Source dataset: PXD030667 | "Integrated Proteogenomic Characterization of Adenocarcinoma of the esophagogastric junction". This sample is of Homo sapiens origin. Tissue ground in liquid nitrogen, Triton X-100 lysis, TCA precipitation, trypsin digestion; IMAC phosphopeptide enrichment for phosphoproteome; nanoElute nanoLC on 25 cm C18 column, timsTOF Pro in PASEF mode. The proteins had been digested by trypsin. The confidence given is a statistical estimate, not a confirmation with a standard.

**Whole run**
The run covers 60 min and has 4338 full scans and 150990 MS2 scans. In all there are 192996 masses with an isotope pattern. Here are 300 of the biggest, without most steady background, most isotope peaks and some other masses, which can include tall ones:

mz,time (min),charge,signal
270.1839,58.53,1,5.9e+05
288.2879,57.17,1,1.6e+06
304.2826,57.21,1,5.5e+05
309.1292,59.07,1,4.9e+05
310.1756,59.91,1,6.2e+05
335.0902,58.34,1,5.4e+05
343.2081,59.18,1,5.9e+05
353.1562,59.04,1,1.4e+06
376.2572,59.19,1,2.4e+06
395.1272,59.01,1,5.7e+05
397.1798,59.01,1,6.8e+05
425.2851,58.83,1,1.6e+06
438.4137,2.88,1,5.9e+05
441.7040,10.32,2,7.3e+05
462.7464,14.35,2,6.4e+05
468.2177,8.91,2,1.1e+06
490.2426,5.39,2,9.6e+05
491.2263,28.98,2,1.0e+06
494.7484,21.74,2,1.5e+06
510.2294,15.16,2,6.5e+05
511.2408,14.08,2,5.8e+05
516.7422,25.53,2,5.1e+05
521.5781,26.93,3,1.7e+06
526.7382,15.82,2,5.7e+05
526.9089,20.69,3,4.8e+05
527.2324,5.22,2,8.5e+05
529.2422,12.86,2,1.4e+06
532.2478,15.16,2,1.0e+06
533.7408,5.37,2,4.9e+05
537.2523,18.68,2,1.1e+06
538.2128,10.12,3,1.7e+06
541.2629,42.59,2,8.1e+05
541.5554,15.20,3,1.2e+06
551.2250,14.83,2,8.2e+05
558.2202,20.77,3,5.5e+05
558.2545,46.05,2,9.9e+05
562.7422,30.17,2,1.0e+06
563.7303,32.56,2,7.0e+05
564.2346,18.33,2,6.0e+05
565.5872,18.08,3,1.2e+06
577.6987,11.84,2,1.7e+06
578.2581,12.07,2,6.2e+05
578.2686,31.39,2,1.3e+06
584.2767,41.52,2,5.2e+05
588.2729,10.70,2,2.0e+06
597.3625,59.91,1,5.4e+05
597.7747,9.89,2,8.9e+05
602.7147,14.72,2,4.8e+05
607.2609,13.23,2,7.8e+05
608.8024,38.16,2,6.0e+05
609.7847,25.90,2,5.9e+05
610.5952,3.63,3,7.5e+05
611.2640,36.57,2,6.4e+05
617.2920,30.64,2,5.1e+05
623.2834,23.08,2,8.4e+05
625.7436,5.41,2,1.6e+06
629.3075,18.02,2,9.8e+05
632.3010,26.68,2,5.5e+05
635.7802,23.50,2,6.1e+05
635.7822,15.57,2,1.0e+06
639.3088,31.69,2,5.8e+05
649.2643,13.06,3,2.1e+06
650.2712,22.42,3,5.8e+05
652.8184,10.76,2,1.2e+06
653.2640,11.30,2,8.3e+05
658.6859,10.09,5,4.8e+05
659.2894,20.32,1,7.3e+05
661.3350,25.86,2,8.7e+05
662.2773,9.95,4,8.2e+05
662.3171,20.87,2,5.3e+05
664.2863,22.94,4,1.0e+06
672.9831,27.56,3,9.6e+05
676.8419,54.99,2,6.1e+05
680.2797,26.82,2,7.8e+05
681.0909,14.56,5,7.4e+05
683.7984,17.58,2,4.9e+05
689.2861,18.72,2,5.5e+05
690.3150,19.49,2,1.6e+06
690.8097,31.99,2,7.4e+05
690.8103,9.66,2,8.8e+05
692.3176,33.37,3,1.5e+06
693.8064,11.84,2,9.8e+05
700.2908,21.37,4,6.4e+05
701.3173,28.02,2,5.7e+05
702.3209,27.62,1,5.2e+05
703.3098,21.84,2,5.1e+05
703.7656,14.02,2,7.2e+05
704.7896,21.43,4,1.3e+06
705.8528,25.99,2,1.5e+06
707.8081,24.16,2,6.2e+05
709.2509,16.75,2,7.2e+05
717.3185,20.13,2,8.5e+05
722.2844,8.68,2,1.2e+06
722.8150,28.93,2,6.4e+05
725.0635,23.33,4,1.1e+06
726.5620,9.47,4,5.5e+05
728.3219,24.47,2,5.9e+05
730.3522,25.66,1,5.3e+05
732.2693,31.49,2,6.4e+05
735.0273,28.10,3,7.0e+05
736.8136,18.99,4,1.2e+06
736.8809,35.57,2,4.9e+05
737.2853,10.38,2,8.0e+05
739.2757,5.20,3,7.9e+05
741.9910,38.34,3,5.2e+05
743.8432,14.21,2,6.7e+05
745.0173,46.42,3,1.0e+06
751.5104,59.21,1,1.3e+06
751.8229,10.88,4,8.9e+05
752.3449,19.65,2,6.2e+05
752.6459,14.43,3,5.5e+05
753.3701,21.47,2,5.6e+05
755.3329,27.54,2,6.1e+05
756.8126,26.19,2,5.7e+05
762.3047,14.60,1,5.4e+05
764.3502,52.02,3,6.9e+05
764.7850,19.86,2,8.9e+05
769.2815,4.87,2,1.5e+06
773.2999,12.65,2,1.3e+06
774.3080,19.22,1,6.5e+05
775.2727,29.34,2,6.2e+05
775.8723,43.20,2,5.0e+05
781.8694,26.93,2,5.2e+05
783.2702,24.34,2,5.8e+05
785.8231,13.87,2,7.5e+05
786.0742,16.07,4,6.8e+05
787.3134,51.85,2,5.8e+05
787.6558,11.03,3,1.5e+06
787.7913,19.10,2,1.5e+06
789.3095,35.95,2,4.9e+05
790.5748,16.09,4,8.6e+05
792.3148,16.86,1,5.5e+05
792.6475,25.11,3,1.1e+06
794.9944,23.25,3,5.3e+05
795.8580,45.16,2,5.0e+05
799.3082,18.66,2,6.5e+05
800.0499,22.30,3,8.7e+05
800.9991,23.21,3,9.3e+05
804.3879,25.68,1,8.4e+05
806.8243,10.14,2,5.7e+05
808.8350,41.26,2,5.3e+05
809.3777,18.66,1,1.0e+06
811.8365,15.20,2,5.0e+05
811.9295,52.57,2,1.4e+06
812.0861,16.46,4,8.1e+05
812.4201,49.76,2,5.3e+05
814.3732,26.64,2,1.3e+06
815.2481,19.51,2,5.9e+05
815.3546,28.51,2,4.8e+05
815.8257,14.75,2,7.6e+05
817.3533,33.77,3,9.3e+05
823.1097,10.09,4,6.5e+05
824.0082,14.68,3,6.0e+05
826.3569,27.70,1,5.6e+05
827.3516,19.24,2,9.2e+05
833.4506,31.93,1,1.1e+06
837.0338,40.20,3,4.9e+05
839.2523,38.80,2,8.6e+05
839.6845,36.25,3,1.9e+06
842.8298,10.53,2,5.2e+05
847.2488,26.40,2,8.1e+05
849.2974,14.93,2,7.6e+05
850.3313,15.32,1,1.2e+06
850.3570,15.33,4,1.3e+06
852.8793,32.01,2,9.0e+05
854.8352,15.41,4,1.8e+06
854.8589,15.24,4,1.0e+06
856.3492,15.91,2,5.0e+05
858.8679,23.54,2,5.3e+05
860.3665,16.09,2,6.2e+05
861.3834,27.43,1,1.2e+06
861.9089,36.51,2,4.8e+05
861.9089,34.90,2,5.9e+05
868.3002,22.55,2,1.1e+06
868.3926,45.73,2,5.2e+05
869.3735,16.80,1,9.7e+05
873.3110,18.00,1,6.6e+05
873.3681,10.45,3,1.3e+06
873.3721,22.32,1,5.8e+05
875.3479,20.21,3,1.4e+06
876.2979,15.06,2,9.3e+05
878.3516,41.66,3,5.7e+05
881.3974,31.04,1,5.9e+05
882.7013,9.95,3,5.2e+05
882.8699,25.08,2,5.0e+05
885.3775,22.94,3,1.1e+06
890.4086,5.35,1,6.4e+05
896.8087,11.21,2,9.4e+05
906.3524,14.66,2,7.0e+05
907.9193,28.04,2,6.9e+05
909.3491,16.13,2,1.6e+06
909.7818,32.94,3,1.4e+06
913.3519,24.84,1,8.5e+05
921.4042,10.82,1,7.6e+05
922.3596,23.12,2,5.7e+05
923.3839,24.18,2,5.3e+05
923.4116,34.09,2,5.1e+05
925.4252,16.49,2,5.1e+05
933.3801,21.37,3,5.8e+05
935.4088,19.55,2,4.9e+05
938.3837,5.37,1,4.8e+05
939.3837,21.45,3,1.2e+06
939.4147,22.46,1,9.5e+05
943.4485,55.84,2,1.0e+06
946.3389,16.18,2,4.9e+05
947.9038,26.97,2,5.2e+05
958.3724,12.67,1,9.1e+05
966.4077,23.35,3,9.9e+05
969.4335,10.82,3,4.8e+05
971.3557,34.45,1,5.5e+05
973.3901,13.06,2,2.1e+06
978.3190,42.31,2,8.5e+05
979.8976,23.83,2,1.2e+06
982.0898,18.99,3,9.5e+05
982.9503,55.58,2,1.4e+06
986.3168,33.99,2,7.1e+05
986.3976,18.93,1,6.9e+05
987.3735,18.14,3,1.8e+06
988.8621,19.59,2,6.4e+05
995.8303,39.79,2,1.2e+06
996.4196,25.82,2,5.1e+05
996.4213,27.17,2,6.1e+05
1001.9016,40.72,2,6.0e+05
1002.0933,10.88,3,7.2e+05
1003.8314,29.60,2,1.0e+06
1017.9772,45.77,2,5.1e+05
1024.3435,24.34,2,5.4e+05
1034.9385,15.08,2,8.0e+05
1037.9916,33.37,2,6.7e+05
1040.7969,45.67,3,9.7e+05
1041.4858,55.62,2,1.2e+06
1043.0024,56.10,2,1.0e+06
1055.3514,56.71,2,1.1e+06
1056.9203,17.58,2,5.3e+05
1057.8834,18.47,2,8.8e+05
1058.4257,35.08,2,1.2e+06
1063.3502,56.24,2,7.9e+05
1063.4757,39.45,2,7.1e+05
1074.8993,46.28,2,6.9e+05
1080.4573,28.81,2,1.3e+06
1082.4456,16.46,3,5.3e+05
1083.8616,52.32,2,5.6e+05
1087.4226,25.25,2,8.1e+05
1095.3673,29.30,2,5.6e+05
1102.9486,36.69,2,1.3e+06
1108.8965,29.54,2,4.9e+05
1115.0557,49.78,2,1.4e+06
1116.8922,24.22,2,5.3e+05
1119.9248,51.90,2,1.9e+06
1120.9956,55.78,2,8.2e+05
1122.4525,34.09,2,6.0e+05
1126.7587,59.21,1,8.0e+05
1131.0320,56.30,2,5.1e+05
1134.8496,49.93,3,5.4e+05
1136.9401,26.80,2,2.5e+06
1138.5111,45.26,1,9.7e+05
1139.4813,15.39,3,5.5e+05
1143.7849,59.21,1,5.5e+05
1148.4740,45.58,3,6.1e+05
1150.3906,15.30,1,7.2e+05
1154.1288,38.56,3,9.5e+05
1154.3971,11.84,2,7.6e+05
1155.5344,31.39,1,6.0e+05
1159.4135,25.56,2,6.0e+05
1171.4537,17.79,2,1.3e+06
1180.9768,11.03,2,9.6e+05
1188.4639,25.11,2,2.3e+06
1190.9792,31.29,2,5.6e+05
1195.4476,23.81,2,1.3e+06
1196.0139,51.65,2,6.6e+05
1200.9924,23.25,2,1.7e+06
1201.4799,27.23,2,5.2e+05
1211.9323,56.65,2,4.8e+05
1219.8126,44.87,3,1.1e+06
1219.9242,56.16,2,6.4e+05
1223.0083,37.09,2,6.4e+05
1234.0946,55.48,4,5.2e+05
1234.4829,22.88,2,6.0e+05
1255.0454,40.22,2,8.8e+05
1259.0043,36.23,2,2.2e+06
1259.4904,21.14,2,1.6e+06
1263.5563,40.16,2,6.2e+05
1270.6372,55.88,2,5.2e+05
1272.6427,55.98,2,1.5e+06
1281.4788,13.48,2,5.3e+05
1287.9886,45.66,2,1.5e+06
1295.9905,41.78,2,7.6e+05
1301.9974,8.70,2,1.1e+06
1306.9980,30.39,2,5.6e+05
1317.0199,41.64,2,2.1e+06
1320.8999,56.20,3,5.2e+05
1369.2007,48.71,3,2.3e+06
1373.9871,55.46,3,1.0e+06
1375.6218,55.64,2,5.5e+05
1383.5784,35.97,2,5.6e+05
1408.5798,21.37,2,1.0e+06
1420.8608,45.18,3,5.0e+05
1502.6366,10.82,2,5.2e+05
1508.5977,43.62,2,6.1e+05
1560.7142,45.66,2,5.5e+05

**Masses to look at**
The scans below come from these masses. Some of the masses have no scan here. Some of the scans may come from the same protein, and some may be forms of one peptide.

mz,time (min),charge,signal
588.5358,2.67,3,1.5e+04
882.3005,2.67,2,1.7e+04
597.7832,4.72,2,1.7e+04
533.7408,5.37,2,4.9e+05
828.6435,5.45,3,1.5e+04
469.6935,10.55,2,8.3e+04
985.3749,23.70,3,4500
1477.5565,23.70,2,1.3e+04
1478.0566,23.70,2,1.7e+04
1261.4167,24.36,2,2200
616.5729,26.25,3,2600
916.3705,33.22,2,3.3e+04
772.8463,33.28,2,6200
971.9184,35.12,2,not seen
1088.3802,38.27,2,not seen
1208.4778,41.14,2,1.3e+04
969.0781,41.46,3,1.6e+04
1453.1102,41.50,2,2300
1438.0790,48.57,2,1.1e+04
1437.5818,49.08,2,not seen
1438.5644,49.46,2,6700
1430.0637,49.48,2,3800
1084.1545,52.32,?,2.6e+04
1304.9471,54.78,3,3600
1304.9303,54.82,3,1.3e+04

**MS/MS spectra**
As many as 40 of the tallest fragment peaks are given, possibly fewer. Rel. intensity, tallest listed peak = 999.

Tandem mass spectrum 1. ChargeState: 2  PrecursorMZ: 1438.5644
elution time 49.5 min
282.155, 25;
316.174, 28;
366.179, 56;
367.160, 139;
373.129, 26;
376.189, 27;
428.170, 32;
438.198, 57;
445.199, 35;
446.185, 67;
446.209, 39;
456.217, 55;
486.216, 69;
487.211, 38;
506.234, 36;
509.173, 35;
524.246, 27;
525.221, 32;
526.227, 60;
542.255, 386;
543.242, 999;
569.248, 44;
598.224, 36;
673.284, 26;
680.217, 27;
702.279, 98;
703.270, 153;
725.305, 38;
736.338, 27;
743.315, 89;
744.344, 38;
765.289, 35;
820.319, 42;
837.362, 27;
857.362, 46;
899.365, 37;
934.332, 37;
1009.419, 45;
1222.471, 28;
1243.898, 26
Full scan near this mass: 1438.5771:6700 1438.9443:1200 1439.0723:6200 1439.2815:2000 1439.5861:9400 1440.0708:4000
Peak assignments: 445.199 (y5) | 542.255 (y6) | 702.279 (y7) | 373.129 (b4) | 486.216 (b5) | 543.242 (b6) | 743.315 (b8) | 857.362 (b10) | 1222.471 (b13) | 428.170 (y5-NH3) | 524.246 (y6-H2O) | 525.221 (b6-H2O) | 725.305 (b8-H2O) | 509.173 (int(TMEM(ox))) | 526.227 (b6-H2O isotope)
Proposed peptide: DGAELGEAGGST(ph)PNTVTMEM(ox)QC(cam)PPGNAS at M+2 (unlikely); else DGAELGEAGGST(ph)PNTVTM(ox)EMQC(cam)PPGNAS at M+2 (unlikely); else DGAELGEAGGST(ph)PNTVTM(ox)EMQC(cam)PPGN(deam)AS at M+1 (unlikely); else DGAELGEAGGSTPNTVT(ph)M(ox)EMQC(cam)PPGNAS at M+2 (unlikely)

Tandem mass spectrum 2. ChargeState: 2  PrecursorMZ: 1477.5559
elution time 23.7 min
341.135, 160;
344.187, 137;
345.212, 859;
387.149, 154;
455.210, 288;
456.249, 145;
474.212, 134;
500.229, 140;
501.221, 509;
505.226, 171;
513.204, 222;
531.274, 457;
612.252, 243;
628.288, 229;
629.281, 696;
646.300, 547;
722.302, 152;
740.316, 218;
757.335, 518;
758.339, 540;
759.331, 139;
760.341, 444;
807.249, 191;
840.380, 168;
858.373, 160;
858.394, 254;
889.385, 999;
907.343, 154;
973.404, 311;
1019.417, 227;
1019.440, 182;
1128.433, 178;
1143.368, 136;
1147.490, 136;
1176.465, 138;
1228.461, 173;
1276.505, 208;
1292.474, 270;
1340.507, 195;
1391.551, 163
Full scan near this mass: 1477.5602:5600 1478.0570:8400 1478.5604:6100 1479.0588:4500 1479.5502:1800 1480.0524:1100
Peak assignments: 345.212 (y3) | 531.274 (y5) | 646.300 (y6) | 760.341 (y7) | 889.385 (y8) | 1147.490 (y10) | 1276.505 (y11) | 1391.551 (y12) | 501.221 (b4) | 629.281 (b5) | 757.335 (b6) | 858.394 (b7) | 973.404 (b8) | 456.249 (y4-H2O) | 628.288 (y6-H2O) | 612.252 (b5-NH3) | 740.316 (b6-NH3) | 840.380 (b7-H2O) | 1128.433 (b10-NH3) | 344.187 (a3) | 500.229 (int(ELEQ))
Proposed peptide: EELEQQTDGDC(cam)EEDEEEENDGETPK (confident)

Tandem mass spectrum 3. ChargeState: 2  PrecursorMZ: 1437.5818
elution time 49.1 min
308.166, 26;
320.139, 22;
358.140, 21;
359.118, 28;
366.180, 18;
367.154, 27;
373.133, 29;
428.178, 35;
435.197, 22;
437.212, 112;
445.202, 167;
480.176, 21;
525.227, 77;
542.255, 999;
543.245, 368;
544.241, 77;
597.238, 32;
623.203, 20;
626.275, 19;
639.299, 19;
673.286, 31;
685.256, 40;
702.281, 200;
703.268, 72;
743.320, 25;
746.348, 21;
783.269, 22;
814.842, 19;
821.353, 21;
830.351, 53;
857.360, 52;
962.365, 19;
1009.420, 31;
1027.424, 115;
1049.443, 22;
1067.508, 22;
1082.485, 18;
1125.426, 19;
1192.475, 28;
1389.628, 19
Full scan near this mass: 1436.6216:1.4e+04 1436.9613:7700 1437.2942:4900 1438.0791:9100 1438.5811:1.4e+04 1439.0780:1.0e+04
Peak assignments: 445.202 (y5) | 542.255 (y6) | 702.281 (y7) | 830.351 (y8) | 373.133 (b4) | 543.245 (b6) | 743.320 (b8) | 857.360 (b10) | 1125.426 (b12) | 428.178 (y5-NH3) | 685.256 (y7-NH3) | 525.227 (b6-H2O) | 1027.424 (b12-H3PO4) | 437.212 (int(PPGNA))
Proposed peptide: DGAELGEAGGST(ph)PNTVTM(ox)EMQC(cam)PPGNAS (possible); else DGAELGEAGGSTPNTVT(ph)M(ox)EMQC(cam)PPGNAS (unlikely); else DGAELGEAGGS(ph)TPNTVTM(ox)EMQC(cam)PPGNAS (unlikely); else DGAELGEAGGSTPNT(ph)VTM(ox)EMQC(cam)PPGNAS (unlikely)
These differ only in where the modification sits.

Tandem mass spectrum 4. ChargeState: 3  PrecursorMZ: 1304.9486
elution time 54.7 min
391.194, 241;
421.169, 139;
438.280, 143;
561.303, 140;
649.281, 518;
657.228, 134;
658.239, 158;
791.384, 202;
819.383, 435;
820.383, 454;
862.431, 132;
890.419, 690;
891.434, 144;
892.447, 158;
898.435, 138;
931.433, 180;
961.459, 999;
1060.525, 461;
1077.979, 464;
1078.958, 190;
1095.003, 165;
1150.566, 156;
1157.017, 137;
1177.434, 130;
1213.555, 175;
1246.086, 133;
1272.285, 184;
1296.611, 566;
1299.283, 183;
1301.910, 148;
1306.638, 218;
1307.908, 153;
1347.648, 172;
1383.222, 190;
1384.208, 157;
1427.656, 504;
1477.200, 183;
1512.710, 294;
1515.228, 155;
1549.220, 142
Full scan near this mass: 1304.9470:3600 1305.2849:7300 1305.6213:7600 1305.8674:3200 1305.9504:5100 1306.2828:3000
Peak assignments: 1077.979 (y21^2) | 1296.611 (y25^2) | 391.194 (b3) | 649.281 (b5) | 819.383 (b7) | 890.419 (b8) | 961.459 (b9) | 1060.525 (b10) | 1177.434 (y11-H2O) | 791.384 (a7) | 862.431 (a8) | 1272.285 (parent-H3PO4^3) | 421.169 (int(YQE)) | 438.280 (int(PALR)) | 820.383 (b7 isotope)
Proposed peptide: VYQEEGLAAVC(cam)TPALRPPSPGPVLSQAPEDEGGS(ph)PEK (unlikely); else VYQEEGLAAVC(cam)TPALRPPS(ph)PGPVLSQAPEDEGGSPEK (unlikely); else VYQEEGLAAVC(cam)TPALRPPSPGPVLS(ph)QAPEDEGGSPEK (unlikely)
These differ only in where the modification sits.

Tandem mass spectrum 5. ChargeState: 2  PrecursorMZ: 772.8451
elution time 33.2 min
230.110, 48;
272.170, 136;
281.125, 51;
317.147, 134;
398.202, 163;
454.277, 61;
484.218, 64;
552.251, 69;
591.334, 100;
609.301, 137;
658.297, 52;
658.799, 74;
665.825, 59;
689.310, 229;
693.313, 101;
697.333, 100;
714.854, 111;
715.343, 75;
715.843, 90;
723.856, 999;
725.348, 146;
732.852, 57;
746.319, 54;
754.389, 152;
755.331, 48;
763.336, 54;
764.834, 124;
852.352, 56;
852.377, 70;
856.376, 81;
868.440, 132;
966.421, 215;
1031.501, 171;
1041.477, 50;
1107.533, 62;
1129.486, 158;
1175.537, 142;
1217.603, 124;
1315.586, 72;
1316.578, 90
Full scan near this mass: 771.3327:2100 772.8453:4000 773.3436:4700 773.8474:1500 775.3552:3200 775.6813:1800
Peak assignments: 272.170 (y2) | 552.251 (y4) | 689.310 (y5) | 852.377 (y6) | 966.421 (y7) | 1129.486 (y8) | 1315.586 (y10) | 658.297 (y10^2) | 230.110 (b2) | 317.147 (b3) | 693.313 (b6) | 856.376 (b7) | 454.277 (y4-H3PO4) | 591.334 (y5-H3PO4) | 754.389 (y6-H3PO4) | 868.440 (y7-H3PO4) | 1031.501 (y8-H3PO4) | 1217.603 (y10-H3PO4) | 609.301 (y10-H3PO4^2) | 398.202 (b4-H2O) | 1175.537 (b10-H3PO4) | 723.856 (parent-H3PO4^2) | 658.799 (y10^2 isotope) | 1316.578 (y10 isotope)
Proposed peptide: TQSVYNYHLS(ph)PR (confident)

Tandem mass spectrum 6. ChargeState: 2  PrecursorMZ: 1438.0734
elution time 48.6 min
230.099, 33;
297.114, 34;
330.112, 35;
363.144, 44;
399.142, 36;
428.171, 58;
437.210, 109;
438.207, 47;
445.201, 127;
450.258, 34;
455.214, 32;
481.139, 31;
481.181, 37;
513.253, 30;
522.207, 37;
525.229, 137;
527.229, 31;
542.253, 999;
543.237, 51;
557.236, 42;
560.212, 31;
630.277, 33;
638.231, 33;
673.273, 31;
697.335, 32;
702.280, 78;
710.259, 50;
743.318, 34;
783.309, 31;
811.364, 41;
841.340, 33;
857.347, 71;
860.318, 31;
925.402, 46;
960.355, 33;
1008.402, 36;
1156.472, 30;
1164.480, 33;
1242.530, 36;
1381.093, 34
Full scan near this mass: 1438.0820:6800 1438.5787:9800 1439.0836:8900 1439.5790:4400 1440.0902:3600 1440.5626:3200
Peak assignments: 445.201 (y5) | 542.253 (y6) | 702.280 (y7) | 543.237 (b6) | 743.318 (b8) | 857.347 (b10) | 428.171 (y5-NH3) | 525.229 (b6-H2O) | 437.210 (int(PPGNA))
Proposed peptide: DGAELGEAGGST(ph)PNTVTM(ox)EMQC(cam)PPGNAS at M+1 (unlikely); else DGAELGEAGGSTPNTVT(ph)M(ox)EMQC(cam)PPGNAS at M+1 (unlikely); else DGAELGEAGGSTPNT(ph)VTM(ox)EMQC(cam)PPGNAS at M+1 (unlikely); else DGAELGEAGGS(ph)TPNTVTMEM(ox)QC(cam)PPGNAS at M+1 (unlikely)
These differ only in where the modification sits.

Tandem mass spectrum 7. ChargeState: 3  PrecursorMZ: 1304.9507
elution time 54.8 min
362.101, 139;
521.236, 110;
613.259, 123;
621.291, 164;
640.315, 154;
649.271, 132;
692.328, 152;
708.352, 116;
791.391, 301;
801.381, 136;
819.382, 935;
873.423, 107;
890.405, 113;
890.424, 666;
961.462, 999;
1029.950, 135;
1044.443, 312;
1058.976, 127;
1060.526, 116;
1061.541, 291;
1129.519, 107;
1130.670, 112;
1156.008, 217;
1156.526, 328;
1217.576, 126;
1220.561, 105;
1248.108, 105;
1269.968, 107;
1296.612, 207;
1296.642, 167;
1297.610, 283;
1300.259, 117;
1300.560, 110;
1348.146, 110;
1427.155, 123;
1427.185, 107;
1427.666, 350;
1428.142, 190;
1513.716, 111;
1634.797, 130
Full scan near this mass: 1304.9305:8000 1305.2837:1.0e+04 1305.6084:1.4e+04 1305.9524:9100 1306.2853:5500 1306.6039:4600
Peak assignments: 1044.443 (y10) | 1248.108 (y24^2) | 1296.612 (y25^2) | 1427.155 (y27^2) | 1217.576 (y35^3) | 649.271 (b5) | 819.382 (b7) | 890.424 (b8) | 961.462 (b9) | 1060.526 (b10) | 1220.561 (b11) | 613.259 (y12-H2O^2) | 801.381 (b7-H2O) | 791.391 (a7) | 1427.666 (y27^2 isotope)
Proposed peptide: VYQEEGLAAVC(cam)TPALRPPS(ph)PGPVLSQAPEDEGGSPEK (possible); else VYQEEGLAAVC(cam)TPALRPPSPGPVLS(ph)QAPEDEGGSPEK (possible)
These differ only in where the modification sits.

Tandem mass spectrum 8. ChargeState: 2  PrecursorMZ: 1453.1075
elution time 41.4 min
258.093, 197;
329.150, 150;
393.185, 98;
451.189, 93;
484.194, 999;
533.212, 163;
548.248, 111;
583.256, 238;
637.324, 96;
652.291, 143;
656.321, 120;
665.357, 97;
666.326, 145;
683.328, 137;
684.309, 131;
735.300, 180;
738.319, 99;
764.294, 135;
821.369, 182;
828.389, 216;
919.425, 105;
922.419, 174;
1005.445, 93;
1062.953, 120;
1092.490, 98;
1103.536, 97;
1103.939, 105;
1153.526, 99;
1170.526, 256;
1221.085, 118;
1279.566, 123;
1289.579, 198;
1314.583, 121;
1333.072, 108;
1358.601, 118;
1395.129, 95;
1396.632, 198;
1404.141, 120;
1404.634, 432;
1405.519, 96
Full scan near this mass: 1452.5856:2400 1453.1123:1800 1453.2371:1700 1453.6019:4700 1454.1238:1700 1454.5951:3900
Peak assignments: 484.194 (y4) | 583.256 (y5) | 684.309 (y6) | 821.369 (y7) | 922.419 (y8) | 329.150 (b4) | 683.328 (b8) | 1314.583 (y11-H2O) | 1062.953 (y19-H3PO4^2) | 828.389 (b9-H2O) | 1404.634 (b15-H3PO4) | 1404.141 (parent-H3PO4^2)
Proposed peptide: GSSPASPVYS(ph)SSDTVAC(cam)HLTHTVPC(cam)AH (unlikely); else GSSPASPVYSSS(ph)DTVAC(cam)HLTHTVPC(cam)AH (unlikely); else GSSPASPVYSS(ph)SDTVAC(cam)HLTHTVPC(cam)AH (unlikely); else GSSPASPVYSSSDT(ph)VAC(cam)HLTHTVPC(cam)AH (unlikely)
These differ only in where the modification sits.

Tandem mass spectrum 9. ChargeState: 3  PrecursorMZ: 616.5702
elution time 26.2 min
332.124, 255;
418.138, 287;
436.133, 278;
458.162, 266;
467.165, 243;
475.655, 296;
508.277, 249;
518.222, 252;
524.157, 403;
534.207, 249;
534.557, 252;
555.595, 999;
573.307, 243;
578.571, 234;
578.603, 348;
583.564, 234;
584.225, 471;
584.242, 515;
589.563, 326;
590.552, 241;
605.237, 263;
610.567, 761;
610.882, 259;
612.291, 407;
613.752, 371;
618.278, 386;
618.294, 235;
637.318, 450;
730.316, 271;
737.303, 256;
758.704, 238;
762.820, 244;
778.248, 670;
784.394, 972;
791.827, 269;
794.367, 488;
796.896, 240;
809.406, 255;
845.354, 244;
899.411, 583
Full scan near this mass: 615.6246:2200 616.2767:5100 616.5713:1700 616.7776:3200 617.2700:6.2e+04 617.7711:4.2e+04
Peak assignments: 508.277 (y4) | 637.318 (y5) | 784.394 (y6) | 899.411 (y7) | 778.248 (b7) | 418.138 (b8^2) | 524.157 (b10-NH3^2)
Proposed peptide: SQHS(ph)SGNGNDFEM(ox)ITK (possible); else SQHSS(ph)GNGNDFEM(ox)ITK (unlikely); else S(ph)QHSSGNGNDFEM(ox)ITK (unlikely)
These differ only in where the modification sits.

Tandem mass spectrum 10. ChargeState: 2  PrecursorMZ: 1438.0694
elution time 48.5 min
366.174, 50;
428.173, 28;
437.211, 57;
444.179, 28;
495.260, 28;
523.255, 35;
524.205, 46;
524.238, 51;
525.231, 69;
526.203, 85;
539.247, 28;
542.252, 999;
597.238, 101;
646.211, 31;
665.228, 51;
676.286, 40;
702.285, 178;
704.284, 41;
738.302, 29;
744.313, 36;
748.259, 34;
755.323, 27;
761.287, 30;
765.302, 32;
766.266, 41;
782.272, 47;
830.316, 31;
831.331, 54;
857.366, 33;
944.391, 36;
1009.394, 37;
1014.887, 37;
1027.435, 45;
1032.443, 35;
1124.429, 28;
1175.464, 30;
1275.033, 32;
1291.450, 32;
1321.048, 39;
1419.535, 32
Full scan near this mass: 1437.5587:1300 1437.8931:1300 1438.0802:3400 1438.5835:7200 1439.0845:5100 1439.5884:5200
Peak assignments: 542.252 (y6) | 702.285 (y7) | 857.366 (b10) | 944.391 (b11) | 428.173 (y5-NH3) | 524.238 (y6-H2O) | 525.231 (b6-H2O) | 1027.435 (b12-H3PO4) | 1419.535 (b15-H2O) | 366.174 (int(PPGN)) | 437.211 (int(PPGNA))
Proposed peptide: DGAELGEAGGST(ph)PNTVTM(ox)EMQC(cam)PPGNAS at M+1 (unlikely); else DGAELGEAGGST(ph)PNTVTMEM(ox)QC(cam)PPGNAS at M+1 (unlikely); else DGAELGEAGGST(ph)PNTVTM(ox)EMQ(deam)C(cam)PPGNAS (unlikely)

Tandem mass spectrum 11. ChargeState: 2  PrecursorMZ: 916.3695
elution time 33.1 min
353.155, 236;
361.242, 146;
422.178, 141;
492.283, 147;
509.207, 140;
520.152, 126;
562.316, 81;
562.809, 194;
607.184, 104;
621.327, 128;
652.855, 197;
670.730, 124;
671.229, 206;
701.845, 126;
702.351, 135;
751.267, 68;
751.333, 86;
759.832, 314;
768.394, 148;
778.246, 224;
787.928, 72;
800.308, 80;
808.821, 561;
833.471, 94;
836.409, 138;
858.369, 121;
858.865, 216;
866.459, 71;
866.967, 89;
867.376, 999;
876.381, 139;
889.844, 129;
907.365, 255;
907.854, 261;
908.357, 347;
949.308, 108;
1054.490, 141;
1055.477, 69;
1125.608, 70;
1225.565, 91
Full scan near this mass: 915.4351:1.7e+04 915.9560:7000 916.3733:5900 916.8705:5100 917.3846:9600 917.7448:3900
Peak assignments: 361.242 (y3) | 492.283 (y4) | 621.327 (y5) | 768.394 (y6) | 1054.490 (y9) | 808.821 (y14^2) | 353.155 (b3) | 520.152 (b4) | 607.184 (b5) | 778.246 (b7) | 949.308 (b9) | 670.730 (b12^2) | 759.832 (y14-H3PO4^2) | 800.308 (y14-NH3^2) | 422.178 (b4-H3PO4) | 509.207 (b5-H3PO4) | 867.376 (parent-H3PO4^2) | 907.365 (parent-H2O^2) | 907.854 (parent-NH3^2) | 908.357 (parent-NH3^2 isotope)
Proposed peptide: SQHS(ph)SGNGNDFEMITK (likely); else SQHSS(ph)GNGNDFEMITK (unlikely)
These differ only in where the modification sits.

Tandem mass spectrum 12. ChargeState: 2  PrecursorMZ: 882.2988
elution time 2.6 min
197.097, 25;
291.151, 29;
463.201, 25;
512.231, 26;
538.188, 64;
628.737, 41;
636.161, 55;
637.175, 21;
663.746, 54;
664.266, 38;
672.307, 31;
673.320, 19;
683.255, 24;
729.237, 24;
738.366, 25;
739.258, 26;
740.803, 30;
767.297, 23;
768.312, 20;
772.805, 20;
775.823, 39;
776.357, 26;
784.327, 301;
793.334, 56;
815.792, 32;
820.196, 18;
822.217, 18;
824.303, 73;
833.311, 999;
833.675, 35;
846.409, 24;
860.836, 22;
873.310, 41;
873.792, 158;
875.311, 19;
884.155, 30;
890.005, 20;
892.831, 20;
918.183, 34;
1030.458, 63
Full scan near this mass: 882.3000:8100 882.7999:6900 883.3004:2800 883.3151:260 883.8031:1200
Peak assignments: 846.409 (y6) | 636.161 (b5) | 918.183 (b7) | 672.307 (y5-H2O) | 1030.458 (y8-H3PO4) | 663.746 (y10-H2O^2) | 538.188 (b5-H3PO4) | 833.311 (parent-H3PO4^2) | 873.310 (parent-H2O^2) | 873.792 (parent-NH3^2)
Proposed peptide: HS(ph)DTDS(ph)DRREDDR (unlikely); else HSDT(ph)DS(ph)DRREDDR (unlikely)
These differ only in where the modification sits.

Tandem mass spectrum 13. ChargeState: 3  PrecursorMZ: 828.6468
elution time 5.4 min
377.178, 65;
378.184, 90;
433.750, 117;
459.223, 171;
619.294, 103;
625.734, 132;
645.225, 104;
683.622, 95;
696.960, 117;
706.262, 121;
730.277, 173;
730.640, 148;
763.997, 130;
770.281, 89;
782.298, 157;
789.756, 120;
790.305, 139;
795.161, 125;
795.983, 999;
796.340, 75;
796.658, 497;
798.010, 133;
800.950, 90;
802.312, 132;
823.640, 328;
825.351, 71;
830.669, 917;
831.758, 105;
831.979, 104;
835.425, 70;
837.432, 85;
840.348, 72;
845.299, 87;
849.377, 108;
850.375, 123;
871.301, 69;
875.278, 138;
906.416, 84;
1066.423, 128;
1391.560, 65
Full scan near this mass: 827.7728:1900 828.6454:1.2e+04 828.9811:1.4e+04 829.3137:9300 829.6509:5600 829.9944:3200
Peak assignments: 377.178 (y3) | 875.278 (y7) | 706.262 (y12^2) | 789.756 (y13^2) | 619.294 (b7) | 849.377 (b9) | 906.416 (b10) | 795.983 (parent-H3PO4^3)
Proposed peptide: VGPGNHGTEGS(ph)GGERHS(ph)DTDSDR (possible); else VGPGNHGTEGS(ph)GGERHSDT(ph)DSDR (unlikely)
These differ only in where the modification sits.

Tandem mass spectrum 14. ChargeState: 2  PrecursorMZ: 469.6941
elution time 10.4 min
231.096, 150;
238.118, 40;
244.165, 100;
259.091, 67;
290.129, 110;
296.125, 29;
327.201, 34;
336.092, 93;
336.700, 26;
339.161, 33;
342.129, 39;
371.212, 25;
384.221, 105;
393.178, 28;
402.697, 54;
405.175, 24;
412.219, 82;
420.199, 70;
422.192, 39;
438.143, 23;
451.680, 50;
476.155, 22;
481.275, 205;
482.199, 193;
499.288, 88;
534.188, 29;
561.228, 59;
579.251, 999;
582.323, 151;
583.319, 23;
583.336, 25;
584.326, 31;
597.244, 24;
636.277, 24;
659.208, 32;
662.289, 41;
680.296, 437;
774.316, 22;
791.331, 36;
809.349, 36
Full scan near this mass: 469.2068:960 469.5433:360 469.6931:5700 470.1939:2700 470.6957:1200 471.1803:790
Peak assignments: 244.165 (y2) | 482.199 (y4) | 579.251 (y5) | 290.129 (y5^2) | 680.296 (y6) | 809.349 (y7) | 405.175 (y7^2) | 259.091 (b2) | 327.201 (y3-H3PO4) | 384.221 (y4-H3PO4) | 481.275 (y5-H3PO4) | 582.323 (y6-H3PO4) | 662.289 (y6-H2O) | 791.331 (y7-H2O) | 342.129 (b3-H2O) | 597.244 (b6-H3PO4) | 231.096 (a2) | 336.092 (int(PGT(ph)))
Proposed peptide: EETPGT(ph)PK (confident)

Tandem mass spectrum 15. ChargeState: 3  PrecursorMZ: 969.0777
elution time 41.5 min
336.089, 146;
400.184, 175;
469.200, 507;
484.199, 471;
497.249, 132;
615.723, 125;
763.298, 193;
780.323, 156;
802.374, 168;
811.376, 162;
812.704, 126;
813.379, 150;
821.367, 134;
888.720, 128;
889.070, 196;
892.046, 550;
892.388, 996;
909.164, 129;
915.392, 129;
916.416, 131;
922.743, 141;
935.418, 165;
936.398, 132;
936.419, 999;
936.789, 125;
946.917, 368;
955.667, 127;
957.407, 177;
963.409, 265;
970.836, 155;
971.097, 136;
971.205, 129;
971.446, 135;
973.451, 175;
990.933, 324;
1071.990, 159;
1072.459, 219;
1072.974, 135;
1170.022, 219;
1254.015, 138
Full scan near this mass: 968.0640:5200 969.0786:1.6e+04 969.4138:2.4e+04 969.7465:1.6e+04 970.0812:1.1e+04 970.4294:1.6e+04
Peak assignments: 484.199 (y4) | 821.367 (y7) | 802.374 (y14^2) | 946.917 (y17^2) | 1170.022 (y21^2) | 892.046 (y24^3) | 400.184 (b5) | 763.298 (b8) | 469.200 (b6-H3PO4) | 936.419 (parent-H3PO4^3) | 963.409 (parent-NH3^3) | 892.388 (y24^3 isotope)
Proposed peptide: GSSPAS(ph)PVYSSSDTVAC(cam)HLTHTVPC(cam)AH (likely); else GSS(ph)PASPVYSSSDTVAC(cam)HLTHTVPC(cam)AH (unlikely); else GS(ph)SPASPVYSSSDTVAC(cam)HLTHTVPC(cam)AH (unlikely)
These differ only in where the modification sits.

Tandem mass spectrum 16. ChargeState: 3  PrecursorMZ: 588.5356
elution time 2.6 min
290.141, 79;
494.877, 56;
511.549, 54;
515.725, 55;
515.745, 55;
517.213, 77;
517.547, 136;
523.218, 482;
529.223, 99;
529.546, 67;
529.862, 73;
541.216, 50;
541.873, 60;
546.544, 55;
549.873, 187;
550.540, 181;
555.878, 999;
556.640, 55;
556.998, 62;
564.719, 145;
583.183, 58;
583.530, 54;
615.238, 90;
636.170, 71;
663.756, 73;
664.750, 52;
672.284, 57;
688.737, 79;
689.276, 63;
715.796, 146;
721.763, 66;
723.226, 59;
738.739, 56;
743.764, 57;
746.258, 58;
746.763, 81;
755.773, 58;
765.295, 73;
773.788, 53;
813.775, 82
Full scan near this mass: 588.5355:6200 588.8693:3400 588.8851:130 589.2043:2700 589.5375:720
Peak assignments: 290.141 (y2) | 564.719 (y8^2) | 813.775 (y12^2) | 636.170 (b5) | 515.745 (y8-H3PO4^2) | 663.756 (y10-H2O^2) | 721.763 (y11-NH3^2) | 688.737 (b11-H3PO4^2) | 746.258 (b12-H3PO4^2) | 555.878 (parent-H3PO4^3) | 746.763 (b12-H3PO4^2 isotope)
Proposed peptide: HS(ph)DTDS(ph)DRREDDR (possible); else HSDT(ph)DS(ph)DRREDDR (possible)
These differ only in where the modification sits.

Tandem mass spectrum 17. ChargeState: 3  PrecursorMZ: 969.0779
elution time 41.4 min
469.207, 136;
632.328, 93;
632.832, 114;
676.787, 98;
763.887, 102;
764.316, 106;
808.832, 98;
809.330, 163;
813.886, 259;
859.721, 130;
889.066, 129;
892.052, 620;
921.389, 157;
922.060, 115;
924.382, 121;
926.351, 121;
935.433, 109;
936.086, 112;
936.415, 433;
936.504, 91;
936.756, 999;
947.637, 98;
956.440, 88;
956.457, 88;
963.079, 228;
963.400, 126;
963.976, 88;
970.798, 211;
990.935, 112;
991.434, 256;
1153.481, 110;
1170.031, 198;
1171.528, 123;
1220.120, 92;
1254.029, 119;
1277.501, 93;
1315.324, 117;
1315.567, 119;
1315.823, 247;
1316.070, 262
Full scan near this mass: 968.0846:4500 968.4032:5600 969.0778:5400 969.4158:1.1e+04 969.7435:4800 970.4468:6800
Peak assignments: 1170.031 (y21^2) | 892.052 (y24^3) | 926.351 (b9) | 469.207 (b6-H3PO4) | 936.415 (parent-H3PO4^3) | 963.079 (parent-H2O^3) | 963.400 (parent-NH3^3) | 936.756 (parent-H3PO4^3 isotope)
Proposed peptide: GSSPAS(ph)PVYSSSDTVAC(cam)HLTHTVPC(cam)AH (unlikely); else GSS(ph)PASPVYSSSDTVAC(cam)HLTHTVPC(cam)AH (unlikely); else GS(ph)SPASPVYSSSDTVAC(cam)HLTHTVPC(cam)AH (unlikely)
These differ only in where the modification sits.

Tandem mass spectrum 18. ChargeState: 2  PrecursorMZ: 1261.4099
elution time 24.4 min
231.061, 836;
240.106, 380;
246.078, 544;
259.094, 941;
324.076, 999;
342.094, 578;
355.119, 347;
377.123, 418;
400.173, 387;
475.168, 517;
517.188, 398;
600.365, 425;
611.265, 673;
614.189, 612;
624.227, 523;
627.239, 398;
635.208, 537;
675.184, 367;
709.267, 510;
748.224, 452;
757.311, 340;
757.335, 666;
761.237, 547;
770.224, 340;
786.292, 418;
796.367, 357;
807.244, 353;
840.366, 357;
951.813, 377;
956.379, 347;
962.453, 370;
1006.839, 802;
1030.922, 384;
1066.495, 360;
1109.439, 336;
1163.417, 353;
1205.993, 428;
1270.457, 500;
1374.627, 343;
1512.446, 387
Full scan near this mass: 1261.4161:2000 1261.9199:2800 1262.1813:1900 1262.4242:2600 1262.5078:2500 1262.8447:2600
Peak assignments: 377.123 (y3) | 635.208 (y5) | 259.094 (b2) | 757.335 (b6) | 231.061 (y2-NH3) | 611.265 (b5-H2O) | 840.366 (b7-H3PO4)
Proposed peptide: EELEQQT(ph)DGDC(cam)EEDEEEEND (likely)

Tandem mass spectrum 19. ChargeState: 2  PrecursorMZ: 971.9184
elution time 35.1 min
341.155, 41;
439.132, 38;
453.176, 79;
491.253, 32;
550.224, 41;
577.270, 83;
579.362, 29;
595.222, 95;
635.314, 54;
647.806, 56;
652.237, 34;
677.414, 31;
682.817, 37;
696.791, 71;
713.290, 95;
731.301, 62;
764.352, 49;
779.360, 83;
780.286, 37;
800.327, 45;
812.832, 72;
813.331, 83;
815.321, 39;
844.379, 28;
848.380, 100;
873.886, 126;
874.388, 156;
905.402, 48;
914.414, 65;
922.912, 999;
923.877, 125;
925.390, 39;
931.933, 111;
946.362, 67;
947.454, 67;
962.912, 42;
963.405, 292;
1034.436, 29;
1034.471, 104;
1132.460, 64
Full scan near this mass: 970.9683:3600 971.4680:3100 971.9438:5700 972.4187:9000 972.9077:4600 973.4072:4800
Peak assignments: 577.270 (y4) | 905.402 (y7) | 1034.471 (y8) | 439.132 (b3) | 595.222 (b5) | 652.237 (b6) | 341.155 (b3-H3PO4) | 922.912 (parent-H3PO4^2) | 962.912 (parent-H2O^2) | 963.405 (parent-NH3^2)
Proposed peptide: RDS(ph)GVGSGLEAQESWER (probable)

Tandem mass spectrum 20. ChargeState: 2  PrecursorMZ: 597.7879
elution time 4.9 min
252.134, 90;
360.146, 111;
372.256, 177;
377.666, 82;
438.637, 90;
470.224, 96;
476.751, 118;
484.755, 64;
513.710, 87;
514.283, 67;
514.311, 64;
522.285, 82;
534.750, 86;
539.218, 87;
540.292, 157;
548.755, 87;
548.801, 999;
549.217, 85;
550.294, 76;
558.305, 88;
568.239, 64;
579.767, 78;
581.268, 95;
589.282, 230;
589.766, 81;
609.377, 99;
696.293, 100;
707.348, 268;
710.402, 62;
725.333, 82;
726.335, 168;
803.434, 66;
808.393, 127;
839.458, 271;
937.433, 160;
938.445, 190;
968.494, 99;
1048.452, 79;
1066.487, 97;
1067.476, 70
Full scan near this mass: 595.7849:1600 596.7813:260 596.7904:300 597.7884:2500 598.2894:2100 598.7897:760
Peak assignments: 372.256 (y3) | 707.348 (y6) | 808.393 (y7) | 937.433 (y8) | 1066.487 (y9) | 1048.452 (b9) | 609.377 (y6-H3PO4) | 710.402 (y7-H3PO4) | 839.458 (y8-H3PO4) | 968.494 (y9-H3PO4) | 484.755 (y9-H3PO4^2) | 470.224 (b4-H2O) | 725.333 (b7-H3PO4) | 548.801 (parent-H3PO4^2) | 589.282 (parent-NH3^2)
Proposed peptide: KEETPGT(ph)PKK (confident)

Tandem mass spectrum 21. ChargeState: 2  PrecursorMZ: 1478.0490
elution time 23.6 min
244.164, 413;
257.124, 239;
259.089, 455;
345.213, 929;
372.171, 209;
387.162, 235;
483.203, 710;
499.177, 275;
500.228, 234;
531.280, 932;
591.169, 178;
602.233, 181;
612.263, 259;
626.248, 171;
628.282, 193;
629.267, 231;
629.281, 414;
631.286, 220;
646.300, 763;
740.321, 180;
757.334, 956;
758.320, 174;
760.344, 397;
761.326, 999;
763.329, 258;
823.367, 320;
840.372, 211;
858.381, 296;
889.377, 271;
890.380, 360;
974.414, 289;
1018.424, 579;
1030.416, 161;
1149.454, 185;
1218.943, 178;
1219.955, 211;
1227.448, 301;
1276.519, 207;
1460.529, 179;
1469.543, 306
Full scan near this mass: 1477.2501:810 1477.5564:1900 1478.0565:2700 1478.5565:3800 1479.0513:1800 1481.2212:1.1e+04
Peak assignments: 244.164 (y2) | 345.213 (y3) | 531.280 (y5) | 646.300 (y6) | 760.344 (y7) | 889.377 (y8) | 1018.424 (y9) | 1276.519 (y11) | 1227.448 (y21^2) | 259.089 (b2) | 372.171 (b3) | 629.281 (b5) | 757.334 (b6) | 858.381 (b7) | 1030.416 (b9) | 628.282 (y6-H2O) | 1218.943 (y21-NH3^2) | 483.203 (b4-H2O) | 612.263 (b5-NH3) | 740.321 (b6-NH3) | 840.372 (b7-H2O) | 257.124 (int(QQ)) | 890.380 (y8 isotope)
Proposed peptide: EELEQQTDGDC(cam)EEDEEEENDGETPK at M+1 (probable)

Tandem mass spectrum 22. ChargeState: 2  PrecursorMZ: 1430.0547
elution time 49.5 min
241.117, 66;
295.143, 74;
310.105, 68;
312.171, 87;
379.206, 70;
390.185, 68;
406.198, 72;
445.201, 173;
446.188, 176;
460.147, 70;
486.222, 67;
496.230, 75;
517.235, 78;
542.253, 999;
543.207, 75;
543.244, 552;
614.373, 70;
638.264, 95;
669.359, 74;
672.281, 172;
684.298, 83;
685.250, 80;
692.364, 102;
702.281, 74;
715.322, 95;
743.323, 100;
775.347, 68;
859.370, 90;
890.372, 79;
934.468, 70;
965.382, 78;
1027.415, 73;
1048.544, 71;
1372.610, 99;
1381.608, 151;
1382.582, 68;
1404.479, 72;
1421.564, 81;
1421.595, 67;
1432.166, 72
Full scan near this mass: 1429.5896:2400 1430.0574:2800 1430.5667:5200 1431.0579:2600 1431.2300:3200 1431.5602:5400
Peak assignments: 445.201 (y5) | 542.253 (y6) | 702.281 (y7) | 1421.595 (y13) | 486.222 (b5) | 543.244 (b6) | 672.281 (b7) | 743.323 (b8) | 685.250 (y7-NH3) | 1027.415 (b12-H3PO4) | 715.322 (a8) | 1421.564 (parent-NH3^2)
Proposed peptide: DGAELGEAGGST(ph)PN(deam)TVTMEMQC(cam)PPGNAS (unlikely); else DGAELGEAGGST(ph)PNTVTMEMQC(cam)PPGNAS at M+1 (unlikely); else DGAELGEAGGST(ph)PNTVTMEMQ(deam)C(cam)PPGNAS (unlikely); else DGAELGEAGGS(ph)TPNTVTMEMQC(cam)PPGNAS at M+1 (unlikely)

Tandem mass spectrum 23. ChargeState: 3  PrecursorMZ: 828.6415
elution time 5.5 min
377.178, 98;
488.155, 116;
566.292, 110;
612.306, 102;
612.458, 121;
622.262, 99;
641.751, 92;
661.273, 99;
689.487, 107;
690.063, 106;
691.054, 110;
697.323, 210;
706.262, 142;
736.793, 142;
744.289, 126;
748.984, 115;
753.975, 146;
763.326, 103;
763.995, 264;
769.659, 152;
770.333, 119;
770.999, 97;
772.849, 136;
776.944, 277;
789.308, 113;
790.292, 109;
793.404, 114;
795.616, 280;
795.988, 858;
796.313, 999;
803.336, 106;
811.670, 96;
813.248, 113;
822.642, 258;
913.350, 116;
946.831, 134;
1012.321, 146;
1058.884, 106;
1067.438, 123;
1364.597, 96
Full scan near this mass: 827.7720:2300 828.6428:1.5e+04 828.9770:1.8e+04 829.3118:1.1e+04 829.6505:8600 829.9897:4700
Peak assignments: 377.178 (y3) | 1012.321 (y8) | 706.262 (y12^2) | 736.793 (b15^2) | 796.313 (b16-H2O^2) | 795.988 (parent-H3PO4^3) | 822.642 (parent-H2O^3)
Proposed peptide: VGPGNHGTEGS(ph)GGERHS(ph)DTDSDR (unlikely); else VGPGNHGT(ph)EGSGGERHS(ph)DTDSDR (unlikely); else VGPGNHGTEGS(ph)GGERHSDT(ph)DSDR (unlikely); else VGPGNHGT(ph)EGSGGERHSDT(ph)DSDR (unlikely)
These differ only in where the modification sits.

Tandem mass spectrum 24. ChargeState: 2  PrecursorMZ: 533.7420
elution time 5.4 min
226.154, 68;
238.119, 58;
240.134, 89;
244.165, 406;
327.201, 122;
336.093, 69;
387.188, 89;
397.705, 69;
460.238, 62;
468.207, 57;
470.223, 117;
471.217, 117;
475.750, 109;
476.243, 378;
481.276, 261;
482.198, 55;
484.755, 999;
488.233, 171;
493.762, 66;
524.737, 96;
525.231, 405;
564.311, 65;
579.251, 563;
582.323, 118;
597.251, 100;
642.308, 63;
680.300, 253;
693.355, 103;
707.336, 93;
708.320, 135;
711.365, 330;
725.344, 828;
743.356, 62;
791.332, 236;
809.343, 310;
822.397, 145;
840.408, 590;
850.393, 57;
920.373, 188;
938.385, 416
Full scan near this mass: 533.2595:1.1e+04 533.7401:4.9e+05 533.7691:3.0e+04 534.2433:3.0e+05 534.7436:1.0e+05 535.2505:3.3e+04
Compared with scan 20, this peptide measures about 128.09 Da lighter. Moved by the same mass: that scan's b9 to 920.373 (b8 here), y3 to 244.165 (y2 here), y6 to 579.251 (y5 here), y7 to 680.300 (y6 here), y8 to 809.343 (y7 here).
Peak assignments: 244.165 (y2) | 482.198 (y4) | 579.251 (y5) | 680.300 (y6) | 809.343 (y7) | 938.385 (y8) | 387.188 (b3) | 488.233 (b4) | 642.308 (b6) | 920.373 (b8) | 226.154 (y2-H2O) | 327.201 (y3-H3PO4) | 481.276 (y5-H3PO4) | 582.323 (y6-H3PO4) | 711.365 (y7-H3PO4) | 791.332 (y7-H2O) | 840.408 (y8-H3PO4) | 240.134 (b2-H2O) | 470.223 (b4-H2O) | 725.344 (b7-H3PO4) | 822.397 (b8-H3PO4) | 460.238 (a4) | 484.755 (parent-H3PO4^2) | 524.737 (parent-H2O^2) | 525.231 (parent-NH3^2) | 336.093 (int(PGT(ph)))
Proposed peptide: KEETPGT(ph)PK (confident)

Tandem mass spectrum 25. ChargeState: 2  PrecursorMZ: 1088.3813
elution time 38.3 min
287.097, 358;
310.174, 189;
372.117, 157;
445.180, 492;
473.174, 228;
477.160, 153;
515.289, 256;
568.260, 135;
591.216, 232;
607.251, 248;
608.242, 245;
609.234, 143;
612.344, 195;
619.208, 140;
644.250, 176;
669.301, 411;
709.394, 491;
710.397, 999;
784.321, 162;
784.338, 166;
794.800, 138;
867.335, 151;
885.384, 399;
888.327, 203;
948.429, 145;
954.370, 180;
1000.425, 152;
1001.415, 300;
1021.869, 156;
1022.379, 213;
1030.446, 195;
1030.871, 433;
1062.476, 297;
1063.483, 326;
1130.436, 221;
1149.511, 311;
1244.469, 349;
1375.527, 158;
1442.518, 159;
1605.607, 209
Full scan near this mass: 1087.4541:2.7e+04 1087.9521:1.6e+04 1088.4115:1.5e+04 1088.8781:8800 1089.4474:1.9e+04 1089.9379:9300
Peak assignments: 310.174 (y2) | 568.260 (y4) | 669.301 (y5) | 784.338 (y6) | 885.384 (y7) | 1000.425 (y8) | 1244.469 (y10) | 287.097 (b3) | 473.174 (b4) | 1442.518 (y12-H3PO4) | 1605.607 (y13-H3PO4) | 619.208 (b5-NH3) | 445.180 (a4)
Proposed peptide: GDNWYS(ph)EDEDTDTEEYK (confident)

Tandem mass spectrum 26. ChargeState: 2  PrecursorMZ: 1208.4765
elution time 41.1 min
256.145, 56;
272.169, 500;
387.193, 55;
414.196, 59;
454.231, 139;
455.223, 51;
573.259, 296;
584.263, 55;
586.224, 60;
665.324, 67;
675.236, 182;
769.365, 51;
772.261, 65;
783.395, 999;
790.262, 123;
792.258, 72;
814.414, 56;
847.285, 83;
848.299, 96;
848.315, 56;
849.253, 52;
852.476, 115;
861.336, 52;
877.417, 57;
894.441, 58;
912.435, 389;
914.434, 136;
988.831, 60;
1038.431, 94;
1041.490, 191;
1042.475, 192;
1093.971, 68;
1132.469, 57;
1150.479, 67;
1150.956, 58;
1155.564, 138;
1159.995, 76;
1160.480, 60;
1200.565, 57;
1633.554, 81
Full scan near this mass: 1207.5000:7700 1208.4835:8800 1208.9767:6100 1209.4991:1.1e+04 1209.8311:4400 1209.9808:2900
Peak assignments: 272.169 (y2) | 387.193 (y3) | 573.259 (y5) | 783.395 (y7) | 912.435 (y8) | 1041.490 (y9) | 1633.554 (b15) | 894.441 (y8-H2O) | 675.236 (b7-H3PO4) | 790.262 (b8-H3PO4) | 847.285 (b9-H3PO4)
Proposed peptide: GSVSDC(cam)S(ph)DGTSELEEPLGEDPR (possible); else GSVSDC(cam)SDGTS(ph)ELEEPLGEDPR (unlikely); else GSVS(ph)DC(cam)SDGTSELEEPLGEDPR (unlikely); else GSVSDC(cam)SDGT(ph)SELEEPLGEDPR (unlikely)
These differ only in where the modification sits.

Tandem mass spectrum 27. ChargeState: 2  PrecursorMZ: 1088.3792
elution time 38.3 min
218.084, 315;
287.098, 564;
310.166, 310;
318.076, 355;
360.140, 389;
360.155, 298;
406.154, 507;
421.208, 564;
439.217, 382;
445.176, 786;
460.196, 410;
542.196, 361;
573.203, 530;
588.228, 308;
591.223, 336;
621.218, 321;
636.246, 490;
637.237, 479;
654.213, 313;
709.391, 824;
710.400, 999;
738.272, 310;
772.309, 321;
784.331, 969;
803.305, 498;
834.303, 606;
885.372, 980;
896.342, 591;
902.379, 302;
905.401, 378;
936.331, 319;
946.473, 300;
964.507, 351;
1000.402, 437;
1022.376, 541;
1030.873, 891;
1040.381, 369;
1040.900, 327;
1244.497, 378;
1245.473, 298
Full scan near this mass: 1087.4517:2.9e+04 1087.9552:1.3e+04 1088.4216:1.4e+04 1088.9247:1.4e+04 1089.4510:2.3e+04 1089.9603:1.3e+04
Same precursor as scan 25 and at about the same time. Shared peaks include that scan's b3, y6 and y7.
Peak assignments: 439.217 (y3) | 784.331 (y6) | 885.372 (y7) | 1000.402 (y8) | 1244.497 (y10) | 287.098 (b3) | 636.246 (b5) | 421.208 (y3-H2O) | 803.305 (y13-H3PO4^2) | 896.342 (y14-H3PO4^2) | 936.331 (y14-H2O^2) | 834.303 (b7-H3PO4) | 360.140 (int(TEE))
Proposed peptide: GDNWYS(ph)EDEDTDTEEYK (confident)

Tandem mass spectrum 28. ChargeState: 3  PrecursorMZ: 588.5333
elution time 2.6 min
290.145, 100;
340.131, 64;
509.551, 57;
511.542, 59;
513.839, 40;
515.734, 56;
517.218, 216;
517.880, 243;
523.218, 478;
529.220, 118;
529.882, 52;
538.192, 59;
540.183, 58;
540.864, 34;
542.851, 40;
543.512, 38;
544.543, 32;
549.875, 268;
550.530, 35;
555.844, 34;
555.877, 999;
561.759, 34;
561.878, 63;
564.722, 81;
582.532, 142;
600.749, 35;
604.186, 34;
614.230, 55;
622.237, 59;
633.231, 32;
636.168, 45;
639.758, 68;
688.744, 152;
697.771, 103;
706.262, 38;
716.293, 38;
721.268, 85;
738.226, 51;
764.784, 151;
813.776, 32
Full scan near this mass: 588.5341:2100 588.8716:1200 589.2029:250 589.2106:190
Peak assignments: 290.145 (y2) | 564.722 (y8^2) | 622.237 (y9^2) | 513.839 (y11^3) | 813.776 (y12^2) | 542.851 (y12^3) | 340.131 (b3) | 636.168 (b5) | 515.734 (y8-H3PO4^2) | 721.268 (y11-H3PO4^2) | 764.784 (y12-H3PO4^2) | 538.192 (b5-H3PO4) | 688.744 (b11-H3PO4^2) | 555.877 (parent-H3PO4^3) | 582.532 (parent-H2O^3)
Proposed peptide: HSDT(ph)DS(ph)DRREDDR (likely); else HS(ph)DTDS(ph)DRREDDR (unlikely)
These differ only in where the modification sits.

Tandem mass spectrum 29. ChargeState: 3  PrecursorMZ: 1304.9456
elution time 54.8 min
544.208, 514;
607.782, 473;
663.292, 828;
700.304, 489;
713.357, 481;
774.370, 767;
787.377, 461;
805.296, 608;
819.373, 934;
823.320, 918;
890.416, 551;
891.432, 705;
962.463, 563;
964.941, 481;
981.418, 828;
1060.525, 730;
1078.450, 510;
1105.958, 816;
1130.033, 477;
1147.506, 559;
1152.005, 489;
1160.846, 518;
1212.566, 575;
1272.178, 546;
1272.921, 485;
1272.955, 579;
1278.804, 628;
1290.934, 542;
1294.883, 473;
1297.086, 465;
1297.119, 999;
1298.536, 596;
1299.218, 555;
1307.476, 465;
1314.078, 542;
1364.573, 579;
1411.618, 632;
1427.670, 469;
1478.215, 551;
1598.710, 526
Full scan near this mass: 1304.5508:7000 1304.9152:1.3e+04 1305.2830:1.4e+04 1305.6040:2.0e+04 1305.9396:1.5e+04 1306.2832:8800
Peak assignments: 1212.566 (y23^2) | 819.373 (b7) | 890.416 (b8) | 1060.525 (b10) | 1147.506 (y22-NH3^2)
Proposed peptide: VYQEEGLAAVC(cam)TPALRPPSPGPVLSQAPEDEGGS(ph)PEK (unlikely); else VYQEEGLAAVC(cam)TPALRPPS(ph)PGPVLSQAPEDEGGSPEK (unlikely); else VYQEEGLAAVC(cam)TPALRPPSPGPVLS(ph)QAPEDEGGSPEK (unlikely); else VYQEEGLAAVC(cam)T(ph)PALRPPSPGPVLSQAPEDEGGSPEK (unlikely)
These differ only in where the modification sits.

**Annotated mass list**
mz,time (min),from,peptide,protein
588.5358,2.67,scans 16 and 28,HSDT(ph)DS(ph)DRREDDR (site uncertain),SEC62
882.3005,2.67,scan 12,HS(ph)DTDS(ph)DRREDDR (only a guess),"SEC62, if the peptide is right"
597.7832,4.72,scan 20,KEETPGT(ph)PKK,SEC62
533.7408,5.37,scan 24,KEETPGT(ph)PK,SEC62
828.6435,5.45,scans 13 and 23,VGPGNHGTEGS(ph)GGERHS(ph)DTDSDR (uncertain),"SEC62, if the peptide is right"
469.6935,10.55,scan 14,EETPGT(ph)PK,SEC62
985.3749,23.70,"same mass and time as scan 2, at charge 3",EELEQQTDGDC(cam)EEDEEEENDGETPK,SEC62
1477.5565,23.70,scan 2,EELEQQTDGDC(cam)EEDEEEENDGETPK,SEC62
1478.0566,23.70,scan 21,EELEQQTDGDC(cam)EEDEEEENDGETPK at M+1,SEC62
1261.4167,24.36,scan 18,EELEQQT(ph)DGDC(cam)EEDEEEEND (uncertain),"SEC62, if the peptide is right"
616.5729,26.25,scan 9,SQHS(ph)SGNGNDFEM(ox)ITK (site uncertain),SEC62
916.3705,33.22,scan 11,SQHS(ph)SGNGNDFEMITK (site uncertain),SEC62
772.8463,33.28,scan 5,TQSVYNYHLS(ph)PR,ERF
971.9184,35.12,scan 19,RDS(ph)GVGSGLEAQESWER,SCAP
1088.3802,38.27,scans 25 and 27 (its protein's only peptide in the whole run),GDNWYS(ph)EDEDTDTEEYK,RIC8B (rests on one peptide)
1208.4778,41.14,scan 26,GSVSDC(cam)S(ph)DGTSELEEPLGEDPR (site uncertain),ERF
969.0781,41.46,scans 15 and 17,GSSPAS(ph)PVYSSSDTVAC(cam)HLTHTVPC(cam)AH (site uncertain),SCAP
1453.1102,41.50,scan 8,GSSPASPVYS(ph)SSDTVAC(cam)HLTHTVPC(cam)AH (only a guess),"SCAP, if the peptide is right"
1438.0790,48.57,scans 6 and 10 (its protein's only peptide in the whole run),DGAELGEAGGST(ph)PNTVTM(ox)EMQC(cam)PPGNAS at M+1 (only a guess),"MRGPRF, if the peptide is right (rests on one peptide)"
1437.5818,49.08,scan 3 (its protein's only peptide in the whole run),DGAELGEAGGST(ph)PNTVTM(ox)EMQC(cam)PPGNAS (site uncertain),MRGPRF (rests on one peptide)
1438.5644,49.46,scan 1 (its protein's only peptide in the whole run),DGAELGEAGGST(ph)PNTVTMEM(ox)QC(cam)PPGNAS at M+2 (only a guess),"MRGPRF, if the peptide is right (rests on one peptide)"
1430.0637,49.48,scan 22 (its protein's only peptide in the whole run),DGAELGEAGGST(ph)PN(deam)TVTMEMQC(cam)PPGNAS (only a guess),"MRGPRF, if the peptide is right (rests on one peptide)"
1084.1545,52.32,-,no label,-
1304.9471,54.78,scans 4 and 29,VYQEEGLAAVC(cam)TPALRPPSPGPVLSQAPEDEGGS(ph)PEK (only a guess),"SCAP, if the peptide is right"
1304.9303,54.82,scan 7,VYQEEGLAAVC(cam)TPALRPPS(ph)PGPVLSQAPEDEGGSPEK (site uncertain),SCAP

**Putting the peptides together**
- Scans 2, 9, 11, 14, 16, 20, 21, 24 and 28: 6 peptides of Translocation protein SEC62 (SEC62, Q99442). These scans cover residues 152-161 and 340-393 of its 399 residues. Scans 12, 13, 18 and 23 may belong here too.
- Scans 5 and 26: 2 peptides of ETS domain-containing transcription factor ERF (ERF, P50548). These scans cover residues 184-205 and 318-329 of its 548 residues.
- Scans 7, 15 and 19: 3 peptides of Sterol regulatory element-binding protein cleavage-activating protein (SCAP, Q12770). These scans cover residues 820-836, 919-955 and 1052-1078 of its 1279 residues. Scans 4, 8, 17 and 29 may belong here too.